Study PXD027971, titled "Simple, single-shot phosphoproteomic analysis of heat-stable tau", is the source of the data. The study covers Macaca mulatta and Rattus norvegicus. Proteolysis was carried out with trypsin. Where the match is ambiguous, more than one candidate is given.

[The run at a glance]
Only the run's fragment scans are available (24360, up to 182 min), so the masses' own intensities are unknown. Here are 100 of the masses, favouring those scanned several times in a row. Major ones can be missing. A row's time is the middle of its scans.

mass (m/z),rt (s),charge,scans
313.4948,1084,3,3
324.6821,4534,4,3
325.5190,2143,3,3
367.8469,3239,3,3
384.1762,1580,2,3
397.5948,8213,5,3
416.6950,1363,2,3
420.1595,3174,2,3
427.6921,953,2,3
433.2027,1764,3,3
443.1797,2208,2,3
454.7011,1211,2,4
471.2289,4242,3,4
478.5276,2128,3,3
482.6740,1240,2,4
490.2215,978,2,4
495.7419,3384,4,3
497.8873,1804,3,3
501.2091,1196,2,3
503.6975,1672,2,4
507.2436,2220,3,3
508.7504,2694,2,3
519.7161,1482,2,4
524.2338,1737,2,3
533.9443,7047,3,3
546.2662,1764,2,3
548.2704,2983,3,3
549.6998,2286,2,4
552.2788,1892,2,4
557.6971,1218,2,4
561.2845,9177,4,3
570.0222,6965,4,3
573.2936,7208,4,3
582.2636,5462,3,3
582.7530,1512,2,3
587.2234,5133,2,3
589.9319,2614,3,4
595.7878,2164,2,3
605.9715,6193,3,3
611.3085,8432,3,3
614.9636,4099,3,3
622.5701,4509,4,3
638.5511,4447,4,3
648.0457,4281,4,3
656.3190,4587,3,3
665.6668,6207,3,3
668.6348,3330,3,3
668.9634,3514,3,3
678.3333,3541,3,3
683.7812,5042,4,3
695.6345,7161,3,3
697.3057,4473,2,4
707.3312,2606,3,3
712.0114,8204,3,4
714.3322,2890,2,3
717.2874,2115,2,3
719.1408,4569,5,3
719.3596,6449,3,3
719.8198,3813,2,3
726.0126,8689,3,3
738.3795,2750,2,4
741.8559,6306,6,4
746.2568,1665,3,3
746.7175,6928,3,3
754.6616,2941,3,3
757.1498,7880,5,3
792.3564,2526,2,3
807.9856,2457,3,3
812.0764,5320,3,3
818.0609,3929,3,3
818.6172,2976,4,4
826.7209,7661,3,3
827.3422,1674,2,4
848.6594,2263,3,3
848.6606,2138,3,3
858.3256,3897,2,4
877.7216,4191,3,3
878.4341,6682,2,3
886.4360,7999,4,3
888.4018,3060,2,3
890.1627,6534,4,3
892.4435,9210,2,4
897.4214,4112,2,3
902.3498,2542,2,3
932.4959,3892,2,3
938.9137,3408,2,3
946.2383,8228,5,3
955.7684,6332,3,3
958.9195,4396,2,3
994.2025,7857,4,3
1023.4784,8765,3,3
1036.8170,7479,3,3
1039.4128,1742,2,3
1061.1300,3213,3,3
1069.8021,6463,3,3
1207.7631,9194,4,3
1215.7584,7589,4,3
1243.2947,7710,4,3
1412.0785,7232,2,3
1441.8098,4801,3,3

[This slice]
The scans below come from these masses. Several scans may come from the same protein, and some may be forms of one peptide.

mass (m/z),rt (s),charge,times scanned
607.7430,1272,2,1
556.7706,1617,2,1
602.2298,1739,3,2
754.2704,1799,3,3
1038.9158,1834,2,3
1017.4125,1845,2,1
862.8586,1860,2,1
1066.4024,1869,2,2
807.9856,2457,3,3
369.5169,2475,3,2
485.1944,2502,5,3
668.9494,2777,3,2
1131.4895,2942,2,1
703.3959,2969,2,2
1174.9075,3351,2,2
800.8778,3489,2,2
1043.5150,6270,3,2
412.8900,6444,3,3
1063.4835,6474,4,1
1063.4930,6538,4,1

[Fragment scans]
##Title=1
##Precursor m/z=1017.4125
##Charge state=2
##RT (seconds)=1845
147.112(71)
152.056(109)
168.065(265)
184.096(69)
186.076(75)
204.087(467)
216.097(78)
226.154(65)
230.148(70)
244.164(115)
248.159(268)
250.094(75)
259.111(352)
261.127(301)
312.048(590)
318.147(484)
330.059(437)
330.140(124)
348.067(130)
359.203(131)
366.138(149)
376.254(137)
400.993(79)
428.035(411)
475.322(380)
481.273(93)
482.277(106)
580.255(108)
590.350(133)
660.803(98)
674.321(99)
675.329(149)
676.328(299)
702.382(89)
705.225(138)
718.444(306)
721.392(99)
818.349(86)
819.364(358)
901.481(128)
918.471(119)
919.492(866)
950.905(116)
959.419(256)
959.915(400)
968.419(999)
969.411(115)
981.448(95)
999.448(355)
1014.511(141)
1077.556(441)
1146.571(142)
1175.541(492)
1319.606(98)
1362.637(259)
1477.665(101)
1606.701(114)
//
Top hit: NSQEDSEDS(ph)EDKDVKTK
Certainty: strong
Competing matches: NSQEDS(ph)EDSEDKDVKTK [very weak]
Annotation, taking the likeliest candidate:
  147.112 y1+
  248.159 y2+
  376.254 y3+
  475.322 y4+
  590.350 y5+
  718.444 y6+
  330.140 b3+
  230.148 y2-H2O+
  1362.637 y12-H3PO4+
  1477.665 y13-H3PO4+
  1606.701 y14-H3PO4+
  968.419 precursor-H3PO4++

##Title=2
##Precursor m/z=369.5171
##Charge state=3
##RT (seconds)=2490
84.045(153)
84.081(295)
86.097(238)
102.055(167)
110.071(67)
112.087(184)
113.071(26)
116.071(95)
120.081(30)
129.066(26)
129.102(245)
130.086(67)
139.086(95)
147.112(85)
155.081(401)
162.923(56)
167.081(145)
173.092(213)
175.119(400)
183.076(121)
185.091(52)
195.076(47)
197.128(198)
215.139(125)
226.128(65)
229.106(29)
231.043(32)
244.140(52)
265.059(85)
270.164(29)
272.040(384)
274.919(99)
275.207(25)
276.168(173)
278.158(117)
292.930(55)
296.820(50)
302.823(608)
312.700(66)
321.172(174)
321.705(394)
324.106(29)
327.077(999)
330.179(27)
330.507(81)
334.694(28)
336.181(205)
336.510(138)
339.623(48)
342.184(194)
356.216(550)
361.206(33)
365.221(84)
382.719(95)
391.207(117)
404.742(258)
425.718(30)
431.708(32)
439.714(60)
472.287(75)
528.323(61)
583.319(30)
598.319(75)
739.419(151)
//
Top hit: unassigned

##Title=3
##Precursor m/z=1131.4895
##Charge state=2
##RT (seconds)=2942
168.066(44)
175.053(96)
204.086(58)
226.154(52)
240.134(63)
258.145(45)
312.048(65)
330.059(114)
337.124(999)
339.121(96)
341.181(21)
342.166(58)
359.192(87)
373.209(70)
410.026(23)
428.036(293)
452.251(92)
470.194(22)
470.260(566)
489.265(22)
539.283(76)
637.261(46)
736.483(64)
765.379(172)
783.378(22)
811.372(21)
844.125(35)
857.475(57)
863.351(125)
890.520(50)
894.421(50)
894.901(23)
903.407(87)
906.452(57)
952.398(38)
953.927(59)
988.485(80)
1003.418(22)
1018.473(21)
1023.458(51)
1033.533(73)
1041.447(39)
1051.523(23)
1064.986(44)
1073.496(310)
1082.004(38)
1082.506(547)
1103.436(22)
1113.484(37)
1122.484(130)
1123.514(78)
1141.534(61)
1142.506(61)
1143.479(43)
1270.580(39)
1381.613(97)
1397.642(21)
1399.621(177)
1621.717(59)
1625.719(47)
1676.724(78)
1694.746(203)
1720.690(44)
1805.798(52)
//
Top hit: EKTPSPKEEDEEPES(ph)PPEK
Certainty: very strong
Annotation:
  373.209 y3+
  470.260 y4+
  637.261 y5+
  863.351 y7+
  952.398 y16++
  258.145 b2+
  359.192 b3+
  1141.534 b10+
  1270.580 b11+
  1399.621 b12+
  1625.719 b14+
  452.251 y4-H2O+
  539.283 y5-H3PO4+
  765.379 y7-H3PO4+
  894.421 y8-H3PO4+
  1023.458 y9-H3PO4+
  1103.436 y9-H2O+
  1621.717 y14-H3PO4+
  811.372 y14-H3PO4++
  1805.798 y16-H3PO4+
  903.407 y16-H3PO4++
  953.927 y17-H3PO4++
  240.134 b2-H2O+
  341.181 b3-H2O+
  342.166 b3-NH3+
  1381.613 b12-H2O+
  1694.746 b15-H3PO4+
  1082.506 precursor-H3PO4++
  1122.484 precursor-H2O++
  226.154 int PK

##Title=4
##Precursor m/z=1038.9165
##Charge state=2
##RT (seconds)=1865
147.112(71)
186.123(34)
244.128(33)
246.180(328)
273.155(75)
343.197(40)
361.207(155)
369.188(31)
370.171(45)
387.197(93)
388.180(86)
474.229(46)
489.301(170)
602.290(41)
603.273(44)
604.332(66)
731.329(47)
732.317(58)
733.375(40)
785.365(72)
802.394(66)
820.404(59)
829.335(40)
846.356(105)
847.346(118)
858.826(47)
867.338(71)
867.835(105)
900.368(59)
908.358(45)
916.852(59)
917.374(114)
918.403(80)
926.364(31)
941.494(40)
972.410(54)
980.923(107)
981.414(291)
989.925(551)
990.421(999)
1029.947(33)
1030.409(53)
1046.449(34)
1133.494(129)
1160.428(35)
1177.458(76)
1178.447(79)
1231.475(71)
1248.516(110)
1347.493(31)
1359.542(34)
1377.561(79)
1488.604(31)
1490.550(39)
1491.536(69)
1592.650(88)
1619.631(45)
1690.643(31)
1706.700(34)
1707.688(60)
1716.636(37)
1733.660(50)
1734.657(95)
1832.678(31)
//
Top hit: SGKNSQEDSEDS(ph)EDKDVK
Certainty: very strong
Annotation:
  147.112 y1+
  246.180 y2+
  361.207 y3+
  489.301 y4+
  604.332 y5+
  733.375 y6+
  900.368 y7+
  1231.475 y10+
  273.155 b3+
  387.197 b4+
  474.229 b5+
  602.290 b6+
  731.329 b7+
  846.356 b8+
  1177.458 b11+
  343.197 y3-H2O+
  802.394 y7-H3PO4+
  1133.494 y10-H3PO4+
  1248.516 y11-H3PO4+
  1377.561 y12-H3PO4+
  1592.650 y14-H3PO4+
  1706.700 y15-H3PO4+
  369.188 b4-H2O+
  370.171 b4-NH3+
  829.335 b8-NH3+
  1160.428 b11-NH3+
  1490.550 b14-H3PO4+
  1733.660 b16-H3PO4+
  867.338 b16-H3PO4++
  989.925 precursor-H3PO4++
  1030.409 precursor-NH3++
  186.123 int GK
  244.128 int DK
  867.835 b16-H3PO4++ 13C
  990.421 precursor-H3PO4++ 13C
  1734.657 b16-H3PO4+ 13C

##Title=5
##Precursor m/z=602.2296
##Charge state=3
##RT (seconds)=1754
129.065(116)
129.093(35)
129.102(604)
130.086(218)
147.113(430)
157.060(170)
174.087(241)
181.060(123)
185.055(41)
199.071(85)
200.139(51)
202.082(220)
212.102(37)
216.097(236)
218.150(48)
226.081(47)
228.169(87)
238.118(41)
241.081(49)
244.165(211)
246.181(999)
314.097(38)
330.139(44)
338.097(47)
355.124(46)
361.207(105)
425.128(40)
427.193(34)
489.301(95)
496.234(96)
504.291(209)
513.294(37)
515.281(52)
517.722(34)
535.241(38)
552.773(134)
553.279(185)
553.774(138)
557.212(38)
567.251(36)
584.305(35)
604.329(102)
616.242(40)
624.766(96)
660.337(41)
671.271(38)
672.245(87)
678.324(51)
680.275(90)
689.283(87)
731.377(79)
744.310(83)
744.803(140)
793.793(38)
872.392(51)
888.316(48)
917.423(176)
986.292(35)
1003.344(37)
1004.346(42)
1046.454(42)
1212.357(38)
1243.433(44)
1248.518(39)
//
Compared with scan 1, the neutral mass is about 229.14 Da lighter. Shared peaks include that scan's b3+ and y1+. Moved by the same mass: scan 1's y4+ to 246.181 (y2+ here), y5+ to 361.207 (y3+ here), y6+ to 489.301 (y4+ here).
Top hit: NSQEDSEDS(ph)EDKDVK
Certainty: moderate
Competing matches: NSQEDS(ph)EDSEDKDVK [very weak]
Annotation, taking the likeliest candidate:
  147.113 y1+
  246.181 y2+
  361.207 y3+
  489.301 y4+
  604.329 y5+
  616.242 y10++
  202.082 b2+
  330.139 b3+
  129.102 y1-H2O+
  130.086 y1-NH3+
  228.169 y2-H2O+
  917.423 y8-H3PO4+
  1046.454 y9-H3PO4+
  567.251 y10-H3PO4++
  1248.518 y11-H3PO4+
  624.766 y11-H3PO4++
  689.283 y12-H3PO4++
  793.793 y13-NH3++
  185.055 b2-NH3+
  174.087 a2+
  216.097 int SQ

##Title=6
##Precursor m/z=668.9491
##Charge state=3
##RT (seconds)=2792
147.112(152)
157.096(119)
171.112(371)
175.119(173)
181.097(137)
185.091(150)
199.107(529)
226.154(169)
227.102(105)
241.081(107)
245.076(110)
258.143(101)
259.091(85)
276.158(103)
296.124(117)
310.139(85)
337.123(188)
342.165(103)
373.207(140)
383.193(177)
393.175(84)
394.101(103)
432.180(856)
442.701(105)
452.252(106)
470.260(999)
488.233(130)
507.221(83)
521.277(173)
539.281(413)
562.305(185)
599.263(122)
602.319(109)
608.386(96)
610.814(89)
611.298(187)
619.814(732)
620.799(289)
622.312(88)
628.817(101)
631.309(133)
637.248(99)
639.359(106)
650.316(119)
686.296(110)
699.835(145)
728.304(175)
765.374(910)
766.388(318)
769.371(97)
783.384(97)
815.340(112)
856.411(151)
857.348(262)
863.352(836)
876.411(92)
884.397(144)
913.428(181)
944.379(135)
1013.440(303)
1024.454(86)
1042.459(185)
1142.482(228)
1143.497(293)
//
Against scan 3, the neutral mass is about 257.14 Da lighter. Recurring here: scan 3's y3+, y4+ and y7+. Moved by the same mass: scan 3's b10+ to 884.397 (b8+ here), b11+ to 1013.440 (b9+ here), b12+ to 1142.482 (b10+ here).
Top hit: TPSPKEEDEEPES(ph)PPEK
Certainty: very strong
Annotation:
  147.112 y1+
  276.158 y2+
  373.207 y3+
  470.260 y4+
  863.352 y7+
  432.180 y7++
  199.107 b2+
  383.193 b4+
  769.371 b7+
  884.397 b8+
  442.701 b8++
  1013.440 b9+
  507.221 b9++
  1142.482 b10+
  452.252 y4-H2O+
  539.281 y5-H3PO4+
  765.374 y7-H3PO4+
  181.097 b2-H2O+
  622.312 b6-H2O+
  171.112 a2+
  258.143 a3+
  157.096 int PS-CO
  185.091 int PS
  226.154 int PK
  227.102 int EP
  241.081 int EE-H2O
  245.076 int ED
  259.091 int EE
  394.101 int PES(ph)
  599.263 int PKEED
  728.304 int PKEEDE

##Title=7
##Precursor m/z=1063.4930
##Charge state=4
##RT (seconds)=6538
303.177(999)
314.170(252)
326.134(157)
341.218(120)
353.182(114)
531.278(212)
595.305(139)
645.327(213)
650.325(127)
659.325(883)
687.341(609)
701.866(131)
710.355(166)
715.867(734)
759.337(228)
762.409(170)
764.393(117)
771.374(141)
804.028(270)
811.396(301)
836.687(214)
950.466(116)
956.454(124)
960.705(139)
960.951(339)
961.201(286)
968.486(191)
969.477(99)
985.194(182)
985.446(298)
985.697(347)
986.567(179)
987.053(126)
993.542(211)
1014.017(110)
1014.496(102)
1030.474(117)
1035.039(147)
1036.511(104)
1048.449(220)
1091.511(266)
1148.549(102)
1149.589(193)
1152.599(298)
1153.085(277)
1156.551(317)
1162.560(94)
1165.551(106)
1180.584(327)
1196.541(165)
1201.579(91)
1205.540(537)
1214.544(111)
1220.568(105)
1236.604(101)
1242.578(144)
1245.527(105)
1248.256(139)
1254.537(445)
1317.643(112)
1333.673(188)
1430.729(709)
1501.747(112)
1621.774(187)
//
Top hit: LEAPPSPSLGSGLGTEHLPPQPTESSS(ph)PERSPPS(ph)PATDQR
Certainty: very weak
Competing matches: LEAPPSPSLGSGLGTEHLPPQPTES(ph)SSPERSPPS(ph)PATDQR [very weak]; LEAPPSPSLGSGLGTEHLPPQPTESSS(ph)PERS(ph)PPSPATDQR [very weak]
Annotation, taking the likeliest candidate:
  303.177 y2+
  687.341 y6+
  1048.449 y9+
  759.337 y13++
  1254.537 y22++
  836.687 y22+++
  985.194 y37++++
  314.170 b3+
  595.305 b6+
  1036.511 b11+
  950.466 y9-H3PO4+
  710.355 y13-H3PO4++
  1205.540 y22-H3PO4++
  1245.527 y22-H2O++
  353.182 int APPS
  985.446 y37++++ 13C
  985.697 y37++++ 13C2

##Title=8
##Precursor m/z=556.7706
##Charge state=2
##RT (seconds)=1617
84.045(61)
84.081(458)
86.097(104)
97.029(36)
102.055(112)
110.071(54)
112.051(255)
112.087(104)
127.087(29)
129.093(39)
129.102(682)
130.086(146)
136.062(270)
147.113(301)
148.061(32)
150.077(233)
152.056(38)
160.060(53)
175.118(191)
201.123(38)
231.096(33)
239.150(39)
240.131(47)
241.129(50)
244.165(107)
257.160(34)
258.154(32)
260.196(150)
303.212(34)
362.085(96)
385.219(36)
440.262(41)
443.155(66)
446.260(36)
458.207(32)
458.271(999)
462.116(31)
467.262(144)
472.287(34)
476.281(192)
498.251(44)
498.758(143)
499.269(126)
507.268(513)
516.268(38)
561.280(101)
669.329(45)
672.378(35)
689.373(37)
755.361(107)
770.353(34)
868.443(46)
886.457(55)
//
Top hit: KQS(ph)KDGEIK
Certainty: very strong
Annotation:
  147.113 y1+
  260.196 y2+
  446.260 y4+
  561.280 y5+
  689.373 y6+
  257.160 b2+
  129.102 y1-H2O+
  130.086 y1-NH3+
  886.457 y8-H3PO4+
  239.150 b2-H2O+
  240.131 b2-NH3+
  755.361 b7-H3PO4+
  868.443 b8-H3PO4+
  84.045 imm(E-H2O)
  84.081 imm(K-NH3)
  86.097 imm(L/I)
  102.055 imm(E)

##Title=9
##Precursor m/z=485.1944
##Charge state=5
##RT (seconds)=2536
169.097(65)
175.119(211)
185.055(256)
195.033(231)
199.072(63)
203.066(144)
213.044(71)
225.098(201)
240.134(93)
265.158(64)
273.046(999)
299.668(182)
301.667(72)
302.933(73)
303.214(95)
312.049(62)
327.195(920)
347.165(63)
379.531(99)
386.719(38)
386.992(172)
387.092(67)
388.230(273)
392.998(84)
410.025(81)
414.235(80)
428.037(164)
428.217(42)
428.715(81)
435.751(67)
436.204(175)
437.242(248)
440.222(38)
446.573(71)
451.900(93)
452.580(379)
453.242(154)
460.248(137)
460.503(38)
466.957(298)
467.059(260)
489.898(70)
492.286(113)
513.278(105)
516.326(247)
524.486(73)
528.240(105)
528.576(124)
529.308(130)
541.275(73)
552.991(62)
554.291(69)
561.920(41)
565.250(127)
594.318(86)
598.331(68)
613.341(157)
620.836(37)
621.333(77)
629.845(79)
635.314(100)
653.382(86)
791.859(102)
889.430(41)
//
Top hit: DDSHSAEDS(ph)EDEKEDHKNVR
Certainty: weak
Competing matches: DDSHS(ph)AEDSEDEKEDHKNVR [very weak]; DDS(ph)HSAEDSEDEKEDHKNVR [very weak]
Annotation, taking the likeliest candidate:
  175.119 y1+
  388.230 y3+
  516.326 y4+
  653.382 y5+
  327.195 y5++
  513.278 y8++
  635.314 y10++
  440.222 y7-H2O++
  791.859 y13-H3PO4++
  203.066 a2+

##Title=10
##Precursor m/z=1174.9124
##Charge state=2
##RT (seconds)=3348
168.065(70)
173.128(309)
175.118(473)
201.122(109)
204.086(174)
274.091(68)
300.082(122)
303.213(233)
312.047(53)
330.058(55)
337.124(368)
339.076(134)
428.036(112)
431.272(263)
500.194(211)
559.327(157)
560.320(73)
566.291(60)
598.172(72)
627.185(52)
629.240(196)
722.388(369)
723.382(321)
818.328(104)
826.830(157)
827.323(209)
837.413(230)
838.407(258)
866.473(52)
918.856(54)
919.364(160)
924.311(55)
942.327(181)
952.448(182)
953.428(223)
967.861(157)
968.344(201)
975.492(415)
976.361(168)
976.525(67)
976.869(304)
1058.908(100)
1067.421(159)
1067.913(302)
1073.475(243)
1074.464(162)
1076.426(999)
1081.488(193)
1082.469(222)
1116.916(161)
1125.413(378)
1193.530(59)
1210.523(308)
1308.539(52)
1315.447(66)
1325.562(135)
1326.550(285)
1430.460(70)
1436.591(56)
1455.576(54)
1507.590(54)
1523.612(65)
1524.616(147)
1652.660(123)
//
Top hit: unidentified

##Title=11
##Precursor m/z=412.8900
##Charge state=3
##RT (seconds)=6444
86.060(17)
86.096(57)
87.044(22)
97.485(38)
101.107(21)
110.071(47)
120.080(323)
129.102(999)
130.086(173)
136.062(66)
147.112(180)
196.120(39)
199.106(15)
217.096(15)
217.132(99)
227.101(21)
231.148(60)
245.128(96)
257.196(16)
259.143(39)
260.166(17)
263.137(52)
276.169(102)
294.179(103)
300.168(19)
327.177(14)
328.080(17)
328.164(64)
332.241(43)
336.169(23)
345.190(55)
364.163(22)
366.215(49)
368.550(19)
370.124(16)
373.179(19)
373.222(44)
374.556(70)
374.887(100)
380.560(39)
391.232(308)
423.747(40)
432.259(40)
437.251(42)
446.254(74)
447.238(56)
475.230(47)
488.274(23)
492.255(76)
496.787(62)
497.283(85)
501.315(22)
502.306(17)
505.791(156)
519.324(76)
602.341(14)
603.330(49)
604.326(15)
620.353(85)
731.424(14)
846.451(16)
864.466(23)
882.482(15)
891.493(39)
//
Top hit: KFS(ph)FKKPFK
Certainty: very strong
Annotation:
  147.112 y1+
  294.179 y2+
  391.232 y3+
  196.120 y3++
  519.324 y4+
  260.166 y4++
  276.169 b2+
  129.102 y1-H2O+
  130.086 y1-NH3+
  373.222 y3-H2O+
  501.315 y4-H2O+
  432.259 y7-H3PO4++
  505.791 y8-H3PO4++
  259.143 b2-NH3+
  345.190 b3-H3PO4+
  492.255 b4-H3PO4+
  620.353 b5-H3PO4+
  496.787 b8-H3PO4++
  101.107 a1+
  217.132 int PF-CO
  245.128 int PF
  257.196 int KK
  120.080 imm(F)

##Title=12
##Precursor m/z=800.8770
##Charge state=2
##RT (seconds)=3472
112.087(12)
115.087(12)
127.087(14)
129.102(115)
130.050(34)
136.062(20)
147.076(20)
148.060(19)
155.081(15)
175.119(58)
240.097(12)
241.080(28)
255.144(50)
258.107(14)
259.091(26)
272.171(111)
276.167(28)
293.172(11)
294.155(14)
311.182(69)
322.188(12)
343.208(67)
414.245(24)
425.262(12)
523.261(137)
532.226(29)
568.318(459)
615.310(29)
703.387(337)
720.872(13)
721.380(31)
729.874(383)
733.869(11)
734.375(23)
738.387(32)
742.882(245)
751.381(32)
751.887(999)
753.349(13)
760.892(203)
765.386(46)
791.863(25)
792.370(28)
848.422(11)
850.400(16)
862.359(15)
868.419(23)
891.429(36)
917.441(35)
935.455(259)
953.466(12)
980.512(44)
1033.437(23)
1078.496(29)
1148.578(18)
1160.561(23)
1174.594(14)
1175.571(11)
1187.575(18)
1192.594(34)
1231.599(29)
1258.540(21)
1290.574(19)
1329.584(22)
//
Top hit: GPRPDLETS(ph)PGAAPR
Certainty: strong
Competing matches: GPRPDLET(ph)SPGAAPR [very weak]
Annotation, taking the likeliest candidate:
  175.119 y1+
  272.171 y2+
  343.208 y3+
  414.245 y4+
  568.318 y6+
  1078.496 y10+
  1290.574 y12+
  155.081 b2+
  311.182 b3+
  523.261 b5+
  765.386 b7+
  1033.437 b9+
  1258.540 b12+
  1329.584 b13+
  255.144 y2-NH3+
  738.387 y8-H3PO4+
  980.512 y10-H3PO4+
  1192.594 y12-H3PO4+
  293.172 b3-H2O+
  294.155 b3-NH3+
  848.422 b8-H2O+
  935.455 b9-H3PO4+
  1160.561 b12-H3PO4+
  1231.599 b13-H3PO4+
  127.087 a2+
  751.887 precursor-H3PO4++
  791.863 precursor-H2O++
  792.370 precursor-NH3++
  112.087 imm(R-NH3)

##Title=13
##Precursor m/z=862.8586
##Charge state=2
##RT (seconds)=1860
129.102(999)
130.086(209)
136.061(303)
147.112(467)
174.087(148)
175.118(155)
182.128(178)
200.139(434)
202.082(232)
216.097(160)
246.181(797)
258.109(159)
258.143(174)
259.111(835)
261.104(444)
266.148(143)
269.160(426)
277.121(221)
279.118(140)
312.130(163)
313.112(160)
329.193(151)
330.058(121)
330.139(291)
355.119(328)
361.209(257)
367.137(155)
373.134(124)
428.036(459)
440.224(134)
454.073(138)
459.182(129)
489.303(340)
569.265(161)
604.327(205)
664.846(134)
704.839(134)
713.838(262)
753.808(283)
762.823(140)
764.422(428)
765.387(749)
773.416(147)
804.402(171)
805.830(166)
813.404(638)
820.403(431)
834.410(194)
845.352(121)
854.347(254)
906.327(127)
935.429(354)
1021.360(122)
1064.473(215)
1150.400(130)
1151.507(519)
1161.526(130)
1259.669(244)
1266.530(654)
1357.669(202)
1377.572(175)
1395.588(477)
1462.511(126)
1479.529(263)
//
Compared with scan 4, this peptide measures about 352.12 Da lighter. Recurring here: scan 4's y1+, y2+, y3+, y4+ and y5+.
Top hit: NSQEDSEDSEDKDVK
Certainty: very strong
Annotation:
  147.112 y1+
  246.181 y2+
  361.209 y3+
  489.303 y4+
  604.327 y5+
  820.403 y7+
  935.429 y8+
  1064.473 y9+
  1151.507 y10+
  1266.530 y11+
  1395.588 y12+
  805.830 y14++
  202.082 b2+
  330.139 b3+
  459.182 b4+
  1479.529 b13+
  129.102 y1-H2O+
  130.086 y1-NH3+
  1377.572 y12-H2O+
  753.808 y13-NH3++
  312.130 b3-H2O+
  313.112 b3-NH3+
  1462.511 b13-NH3+
  174.087 a2+
  854.347 precursor-NH3++
  216.097 int SQ
  258.109 int QE
  373.134 int QED

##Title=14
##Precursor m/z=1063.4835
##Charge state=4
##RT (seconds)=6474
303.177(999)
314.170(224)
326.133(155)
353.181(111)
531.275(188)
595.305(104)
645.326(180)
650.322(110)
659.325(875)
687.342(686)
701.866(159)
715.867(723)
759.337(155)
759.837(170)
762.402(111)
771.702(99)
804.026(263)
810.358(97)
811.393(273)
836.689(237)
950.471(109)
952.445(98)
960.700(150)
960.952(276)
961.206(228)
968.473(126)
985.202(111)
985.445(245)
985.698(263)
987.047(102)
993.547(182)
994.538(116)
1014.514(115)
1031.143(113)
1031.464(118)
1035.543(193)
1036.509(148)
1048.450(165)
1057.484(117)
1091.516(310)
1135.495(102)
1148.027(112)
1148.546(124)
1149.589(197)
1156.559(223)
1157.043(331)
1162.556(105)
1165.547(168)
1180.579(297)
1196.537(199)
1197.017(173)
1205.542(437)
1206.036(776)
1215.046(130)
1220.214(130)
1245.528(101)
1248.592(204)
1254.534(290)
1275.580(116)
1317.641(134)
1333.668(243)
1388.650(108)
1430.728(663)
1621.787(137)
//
Top hit: LEAPPSPSLGSGLGTEHLPPQPTESSS(ph)PERSPPS(ph)PATDQR
Certainty: very weak
Competing matches: LEAPPSPSLGSGLGTEHLPPQPTES(ph)SSPERSPPS(ph)PATDQR [very weak]; LEAPPSPSLGSGLGTEHLPPQPTESSS(ph)PERS(ph)PPSPATDQR [very weak]; LEAPPSPSLGSGLGTEHLPPQPTESS(ph)SPERSPPS(ph)PATDQR [very weak]
Annotation, taking the likeliest candidate:
  303.177 y2+
  687.342 y6+
  1048.450 y9+
  1135.495 y10+
  759.337 y13++
  1254.534 y22++
  836.689 y22+++
  985.202 y37++++
  314.170 b3+
  595.305 b6+
  950.471 y9-H3PO4+
  1197.017 y21-H2O++
  1205.542 y22-H3PO4++
  1245.528 y22-H2O++
  353.181 int APPS
  759.837 y13++ 13C
  985.445 y37++++ 13C
  985.698 y37++++ 13C2
  1206.036 y22-H3PO4++ 13C

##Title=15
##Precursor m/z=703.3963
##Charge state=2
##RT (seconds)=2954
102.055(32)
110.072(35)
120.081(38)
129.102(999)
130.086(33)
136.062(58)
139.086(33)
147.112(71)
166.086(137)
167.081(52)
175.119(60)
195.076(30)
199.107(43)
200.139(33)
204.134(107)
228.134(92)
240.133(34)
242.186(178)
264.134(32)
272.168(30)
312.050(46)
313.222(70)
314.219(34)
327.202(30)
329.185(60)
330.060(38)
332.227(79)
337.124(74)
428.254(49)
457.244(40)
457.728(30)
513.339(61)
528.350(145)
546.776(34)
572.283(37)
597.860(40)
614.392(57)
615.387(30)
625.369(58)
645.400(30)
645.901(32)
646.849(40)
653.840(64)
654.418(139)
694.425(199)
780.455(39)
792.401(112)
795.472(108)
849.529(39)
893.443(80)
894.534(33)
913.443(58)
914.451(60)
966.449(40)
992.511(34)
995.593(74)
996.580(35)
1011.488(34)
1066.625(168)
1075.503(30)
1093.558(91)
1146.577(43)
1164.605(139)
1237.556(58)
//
Top hit: LKATVTPS(ph)PVKGK
Certainty: very strong
Annotation:
  147.112 y1+
  204.134 y2+
  332.227 y3+
  528.350 y5+
  792.401 y7+
  893.443 y8+
  992.511 y9+
  1093.558 y10+
  1164.605 y11+
  646.849 y12++
  242.186 b2+
  313.222 b3+
  513.339 b5+
  614.392 b6+
  129.102 y1-H2O+
  130.086 y1-NH3+
  314.219 y3-H2O+
  795.472 y8-H3PO4+
  894.534 y9-H3PO4+
  995.593 y10-H3PO4+
  1066.625 y11-H3PO4+
  1146.577 y11-H2O+
  597.860 y12-H3PO4++
  780.455 b8-H3PO4+
  199.107 int TP
  200.139 int KA

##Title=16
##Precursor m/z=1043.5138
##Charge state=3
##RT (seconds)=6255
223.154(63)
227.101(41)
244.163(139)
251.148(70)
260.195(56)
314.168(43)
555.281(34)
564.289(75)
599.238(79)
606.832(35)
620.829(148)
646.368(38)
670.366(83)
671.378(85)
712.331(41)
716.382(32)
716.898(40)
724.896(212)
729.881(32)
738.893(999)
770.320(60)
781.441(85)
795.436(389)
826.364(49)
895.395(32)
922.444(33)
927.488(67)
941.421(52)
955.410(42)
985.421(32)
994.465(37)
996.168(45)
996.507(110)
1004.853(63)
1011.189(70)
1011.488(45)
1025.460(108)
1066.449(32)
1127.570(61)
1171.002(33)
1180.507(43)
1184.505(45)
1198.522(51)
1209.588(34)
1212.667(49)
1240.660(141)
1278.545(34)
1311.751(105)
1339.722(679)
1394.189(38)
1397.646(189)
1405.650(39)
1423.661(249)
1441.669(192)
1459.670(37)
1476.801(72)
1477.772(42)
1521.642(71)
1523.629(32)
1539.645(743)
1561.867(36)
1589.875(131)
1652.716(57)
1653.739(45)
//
Top hit: VSIQSRPGSSQLVHIPEETQENISTS(ph)PK
Certainty: moderate
Competing matches: VSIQSRPGSSQLVHIPEETQENIS(ph)TSPK [very weak]; VSIQSRPGSSQLVHIPEETQENIST(ph)SPK [very weak]
Annotation, taking the likeliest candidate:
  244.163 y2+
  599.238 y5+
  712.331 y6+
  826.364 y7+
  955.410 y8+
  1184.505 y10+
  1539.645 y13+
  770.320 y13++
  1652.716 y14+
  895.395 y15++
  671.378 b6+
  1127.570 b11+
  564.289 b11++
  1240.660 b12+
  620.829 b12++
  1339.722 b13+
  670.366 b13++
  738.893 b14++
  1589.875 b15+
  795.436 b15++
  1066.449 y9-NH3+
  1441.669 y13-H3PO4+
  1521.642 y13-H2O+
  555.281 b11-H2O++
  729.881 b14-H2O++
  1394.189 b26-H3PO4++
  1212.667 a12+
  1561.867 a15+
  223.154 int HI-CO
  227.101 int PE
  251.148 int HI

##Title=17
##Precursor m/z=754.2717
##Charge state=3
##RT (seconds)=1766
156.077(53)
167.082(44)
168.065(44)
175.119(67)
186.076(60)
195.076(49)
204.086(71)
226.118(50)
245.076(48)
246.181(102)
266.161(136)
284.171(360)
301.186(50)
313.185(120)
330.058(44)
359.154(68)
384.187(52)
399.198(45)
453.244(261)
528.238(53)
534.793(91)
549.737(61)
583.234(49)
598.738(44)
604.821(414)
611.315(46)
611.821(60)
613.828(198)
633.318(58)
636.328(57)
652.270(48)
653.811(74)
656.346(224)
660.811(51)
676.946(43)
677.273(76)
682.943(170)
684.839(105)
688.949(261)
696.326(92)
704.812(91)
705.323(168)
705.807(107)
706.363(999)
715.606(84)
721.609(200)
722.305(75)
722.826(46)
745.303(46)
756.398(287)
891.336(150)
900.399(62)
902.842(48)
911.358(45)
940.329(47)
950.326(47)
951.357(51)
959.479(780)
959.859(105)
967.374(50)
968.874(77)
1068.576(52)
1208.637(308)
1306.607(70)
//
Top hit: KDDSHS(ph)AEDS(ph)EDEKEDHK
Certainty: weak
Competing matches: KDDS(ph)HSAEDS(ph)EDEKEDHK [weak]
Annotation, taking the likeliest candidate:
  284.171 y2+
  399.198 y3+
  528.238 y4+
  656.346 y5+
  900.399 y7+
  598.738 y9++
  359.154 b3+
  950.326 b8+
  266.161 y2-H2O+
  384.187 y6-H2O++
  549.737 y9-H3PO4++
  902.842 y15-H3PO4++
  226.118 b2-H2O+
  652.270 b6-H3PO4+
  967.374 b9-H3PO4+
  940.329 b16-H3PO4++
  721.609 precursor-H3PO4+++

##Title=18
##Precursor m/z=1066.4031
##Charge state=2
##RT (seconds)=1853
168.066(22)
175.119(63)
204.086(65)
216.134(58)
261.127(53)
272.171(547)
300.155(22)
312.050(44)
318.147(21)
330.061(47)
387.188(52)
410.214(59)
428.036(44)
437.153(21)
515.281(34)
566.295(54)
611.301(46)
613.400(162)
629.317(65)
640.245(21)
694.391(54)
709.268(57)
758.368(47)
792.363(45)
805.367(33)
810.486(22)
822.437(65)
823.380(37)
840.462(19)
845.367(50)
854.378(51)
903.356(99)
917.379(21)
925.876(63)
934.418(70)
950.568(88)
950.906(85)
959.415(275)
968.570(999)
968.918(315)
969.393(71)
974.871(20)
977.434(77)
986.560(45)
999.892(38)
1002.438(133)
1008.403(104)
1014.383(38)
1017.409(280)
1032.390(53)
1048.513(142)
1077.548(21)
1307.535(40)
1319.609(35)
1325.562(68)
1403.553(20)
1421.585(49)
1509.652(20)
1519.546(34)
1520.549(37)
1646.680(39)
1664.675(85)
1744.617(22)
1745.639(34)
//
Top hit: IDASKNEEDEGHS(ph)NSS(ph)PR
Certainty: strong
Competing matches: IDASKNEEDEGHSNS(ph)S(ph)PR [very weak]
Annotation, taking the likeliest candidate:
  175.119 y1+
  272.171 y2+
  640.245 y5+
  300.155 b3+
  387.188 b4+
  515.281 b5+
  758.368 b7+
  1002.438 b9+
  1325.562 b12+
  709.268 y6-H3PO4+
  1032.390 y9-H3PO4+
  1519.546 y13-H3PO4+
  1017.409 precursor-H3PO4++
  1520.549 y13-H3PO4+ 13C

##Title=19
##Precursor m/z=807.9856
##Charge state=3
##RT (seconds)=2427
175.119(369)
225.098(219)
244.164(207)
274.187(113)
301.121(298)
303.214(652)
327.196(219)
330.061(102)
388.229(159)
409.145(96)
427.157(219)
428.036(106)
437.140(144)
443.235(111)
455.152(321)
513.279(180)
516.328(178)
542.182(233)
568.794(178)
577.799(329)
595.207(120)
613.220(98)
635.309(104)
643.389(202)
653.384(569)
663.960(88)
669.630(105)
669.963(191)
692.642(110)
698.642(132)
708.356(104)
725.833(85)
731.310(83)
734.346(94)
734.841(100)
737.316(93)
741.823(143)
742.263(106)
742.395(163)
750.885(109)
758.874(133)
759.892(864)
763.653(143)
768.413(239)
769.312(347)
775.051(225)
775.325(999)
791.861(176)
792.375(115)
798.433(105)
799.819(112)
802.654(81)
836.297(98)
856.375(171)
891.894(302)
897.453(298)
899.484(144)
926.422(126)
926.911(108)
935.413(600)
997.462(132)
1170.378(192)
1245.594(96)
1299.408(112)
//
Top hit: DDSHSAEDS(ph)EDEKEDHKNVR
Certainty: very strong
Annotation:
  175.119 y1+
  274.187 y2+
  388.229 y3+
  516.328 y4+
  653.384 y5+
  327.196 y5++
  768.413 y6+
  897.453 y7+
  513.279 y8++
  577.799 y9++
  635.309 y10++
  455.152 b4+
  542.182 b5+
  613.220 b6+
  742.263 b7+
  568.794 y9-H2O++
  734.346 y12-H3PO4++
  791.861 y13-H3PO4++
  856.375 y14-H3PO4++
  891.894 y15-H3PO4++
  935.413 y16-H3PO4++
  437.140 b4-H2O+
  595.207 b6-H2O+
  1170.378 b11-H3PO4+
  836.297 b15-H3PO4++
  427.157 a4+
  775.325 precursor-H3PO4+++
  225.098 int SH
  734.841 y12-H3PO4++ 13C

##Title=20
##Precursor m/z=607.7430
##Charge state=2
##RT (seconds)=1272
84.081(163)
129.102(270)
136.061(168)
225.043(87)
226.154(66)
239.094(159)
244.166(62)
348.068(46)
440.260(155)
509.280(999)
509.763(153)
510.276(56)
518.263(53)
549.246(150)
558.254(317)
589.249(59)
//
Top hit: no peptide assigned

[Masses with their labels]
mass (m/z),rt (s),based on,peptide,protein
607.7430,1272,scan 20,unassigned,-
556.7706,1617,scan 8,KQS(ph)KDGEIK,CARMIL2
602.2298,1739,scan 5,NSQEDSEDS(ph)EDKDVK (site uncertain),NUCKS1
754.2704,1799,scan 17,KDDSHS(ph)AEDS(ph)EDEKEDHK (site uncertain),NUCKS1
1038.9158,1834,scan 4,SGKNSQEDSEDS(ph)EDKDVK,NUCKS1
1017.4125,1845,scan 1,NSQEDSEDS(ph)EDKDVKTK (site uncertain),NUCKS1
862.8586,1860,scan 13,NSQEDSEDSEDKDVK,NUCKS1
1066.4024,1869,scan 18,IDASKNEEDEGHS(ph)NSS(ph)PR (site uncertain),HNRNPD
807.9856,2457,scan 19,DDSHSAEDS(ph)EDEKEDHKNVR,NUCKS1
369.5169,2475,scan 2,unassigned,-
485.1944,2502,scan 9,DDSHSAEDS(ph)EDEKEDHKNVR (site uncertain),NUCKS1
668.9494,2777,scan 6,TPSPKEEDEEPES(ph)PPEK,NUCKS1
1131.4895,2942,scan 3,EKTPSPKEEDEEPES(ph)PPEK,NUCKS1
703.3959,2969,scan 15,LKATVTPS(ph)PVKGK,NUCKS1
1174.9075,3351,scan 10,unassigned,-
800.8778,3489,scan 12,GPRPDLETS(ph)PGAAPR (site uncertain),CARMIL2
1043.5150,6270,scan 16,VSIQSRPGSSQLVHIPEETQENISTS(ph)PK (site uncertain),Phospholipid phosphatase-related protein type 4 (G7MI48)
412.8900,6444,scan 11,KFS(ph)FKKPFK,MARCKSL1
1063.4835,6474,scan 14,LEAPPSPSLGSGLGTEHLPPQPTESSS(ph)PERSPPS(ph)PATDQR (only a guess),"CARMIL2, if the peptide is right"
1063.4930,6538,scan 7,LEAPPSPSLGSGLGTEHLPPQPTESSS(ph)PERSPPS(ph)PATDQR (only a guess),"CARMIL2, if the peptide is right"

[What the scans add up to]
- Scans 1, 3, 4, 5, 6, 9, 13, 15, 17 and 19: 8 peptides of Nuclear casein kinase and cyclin dependent kinase substrate 1 (NUCKS1, A0A5F7ZFR6). These scans cover residues 55-95, 179-191 and 205-223 of its 248 residues.
- Scans 8 and 12: 2 peptides of Capping protein, Arp2/3 and myosin-I linker protein 2 (CARMIL2, A0A1D5QSG7). These scans cover residues 1113-1127 and 1235-1243 of its 1436 residues. Scans 7 and 14 may belong here too.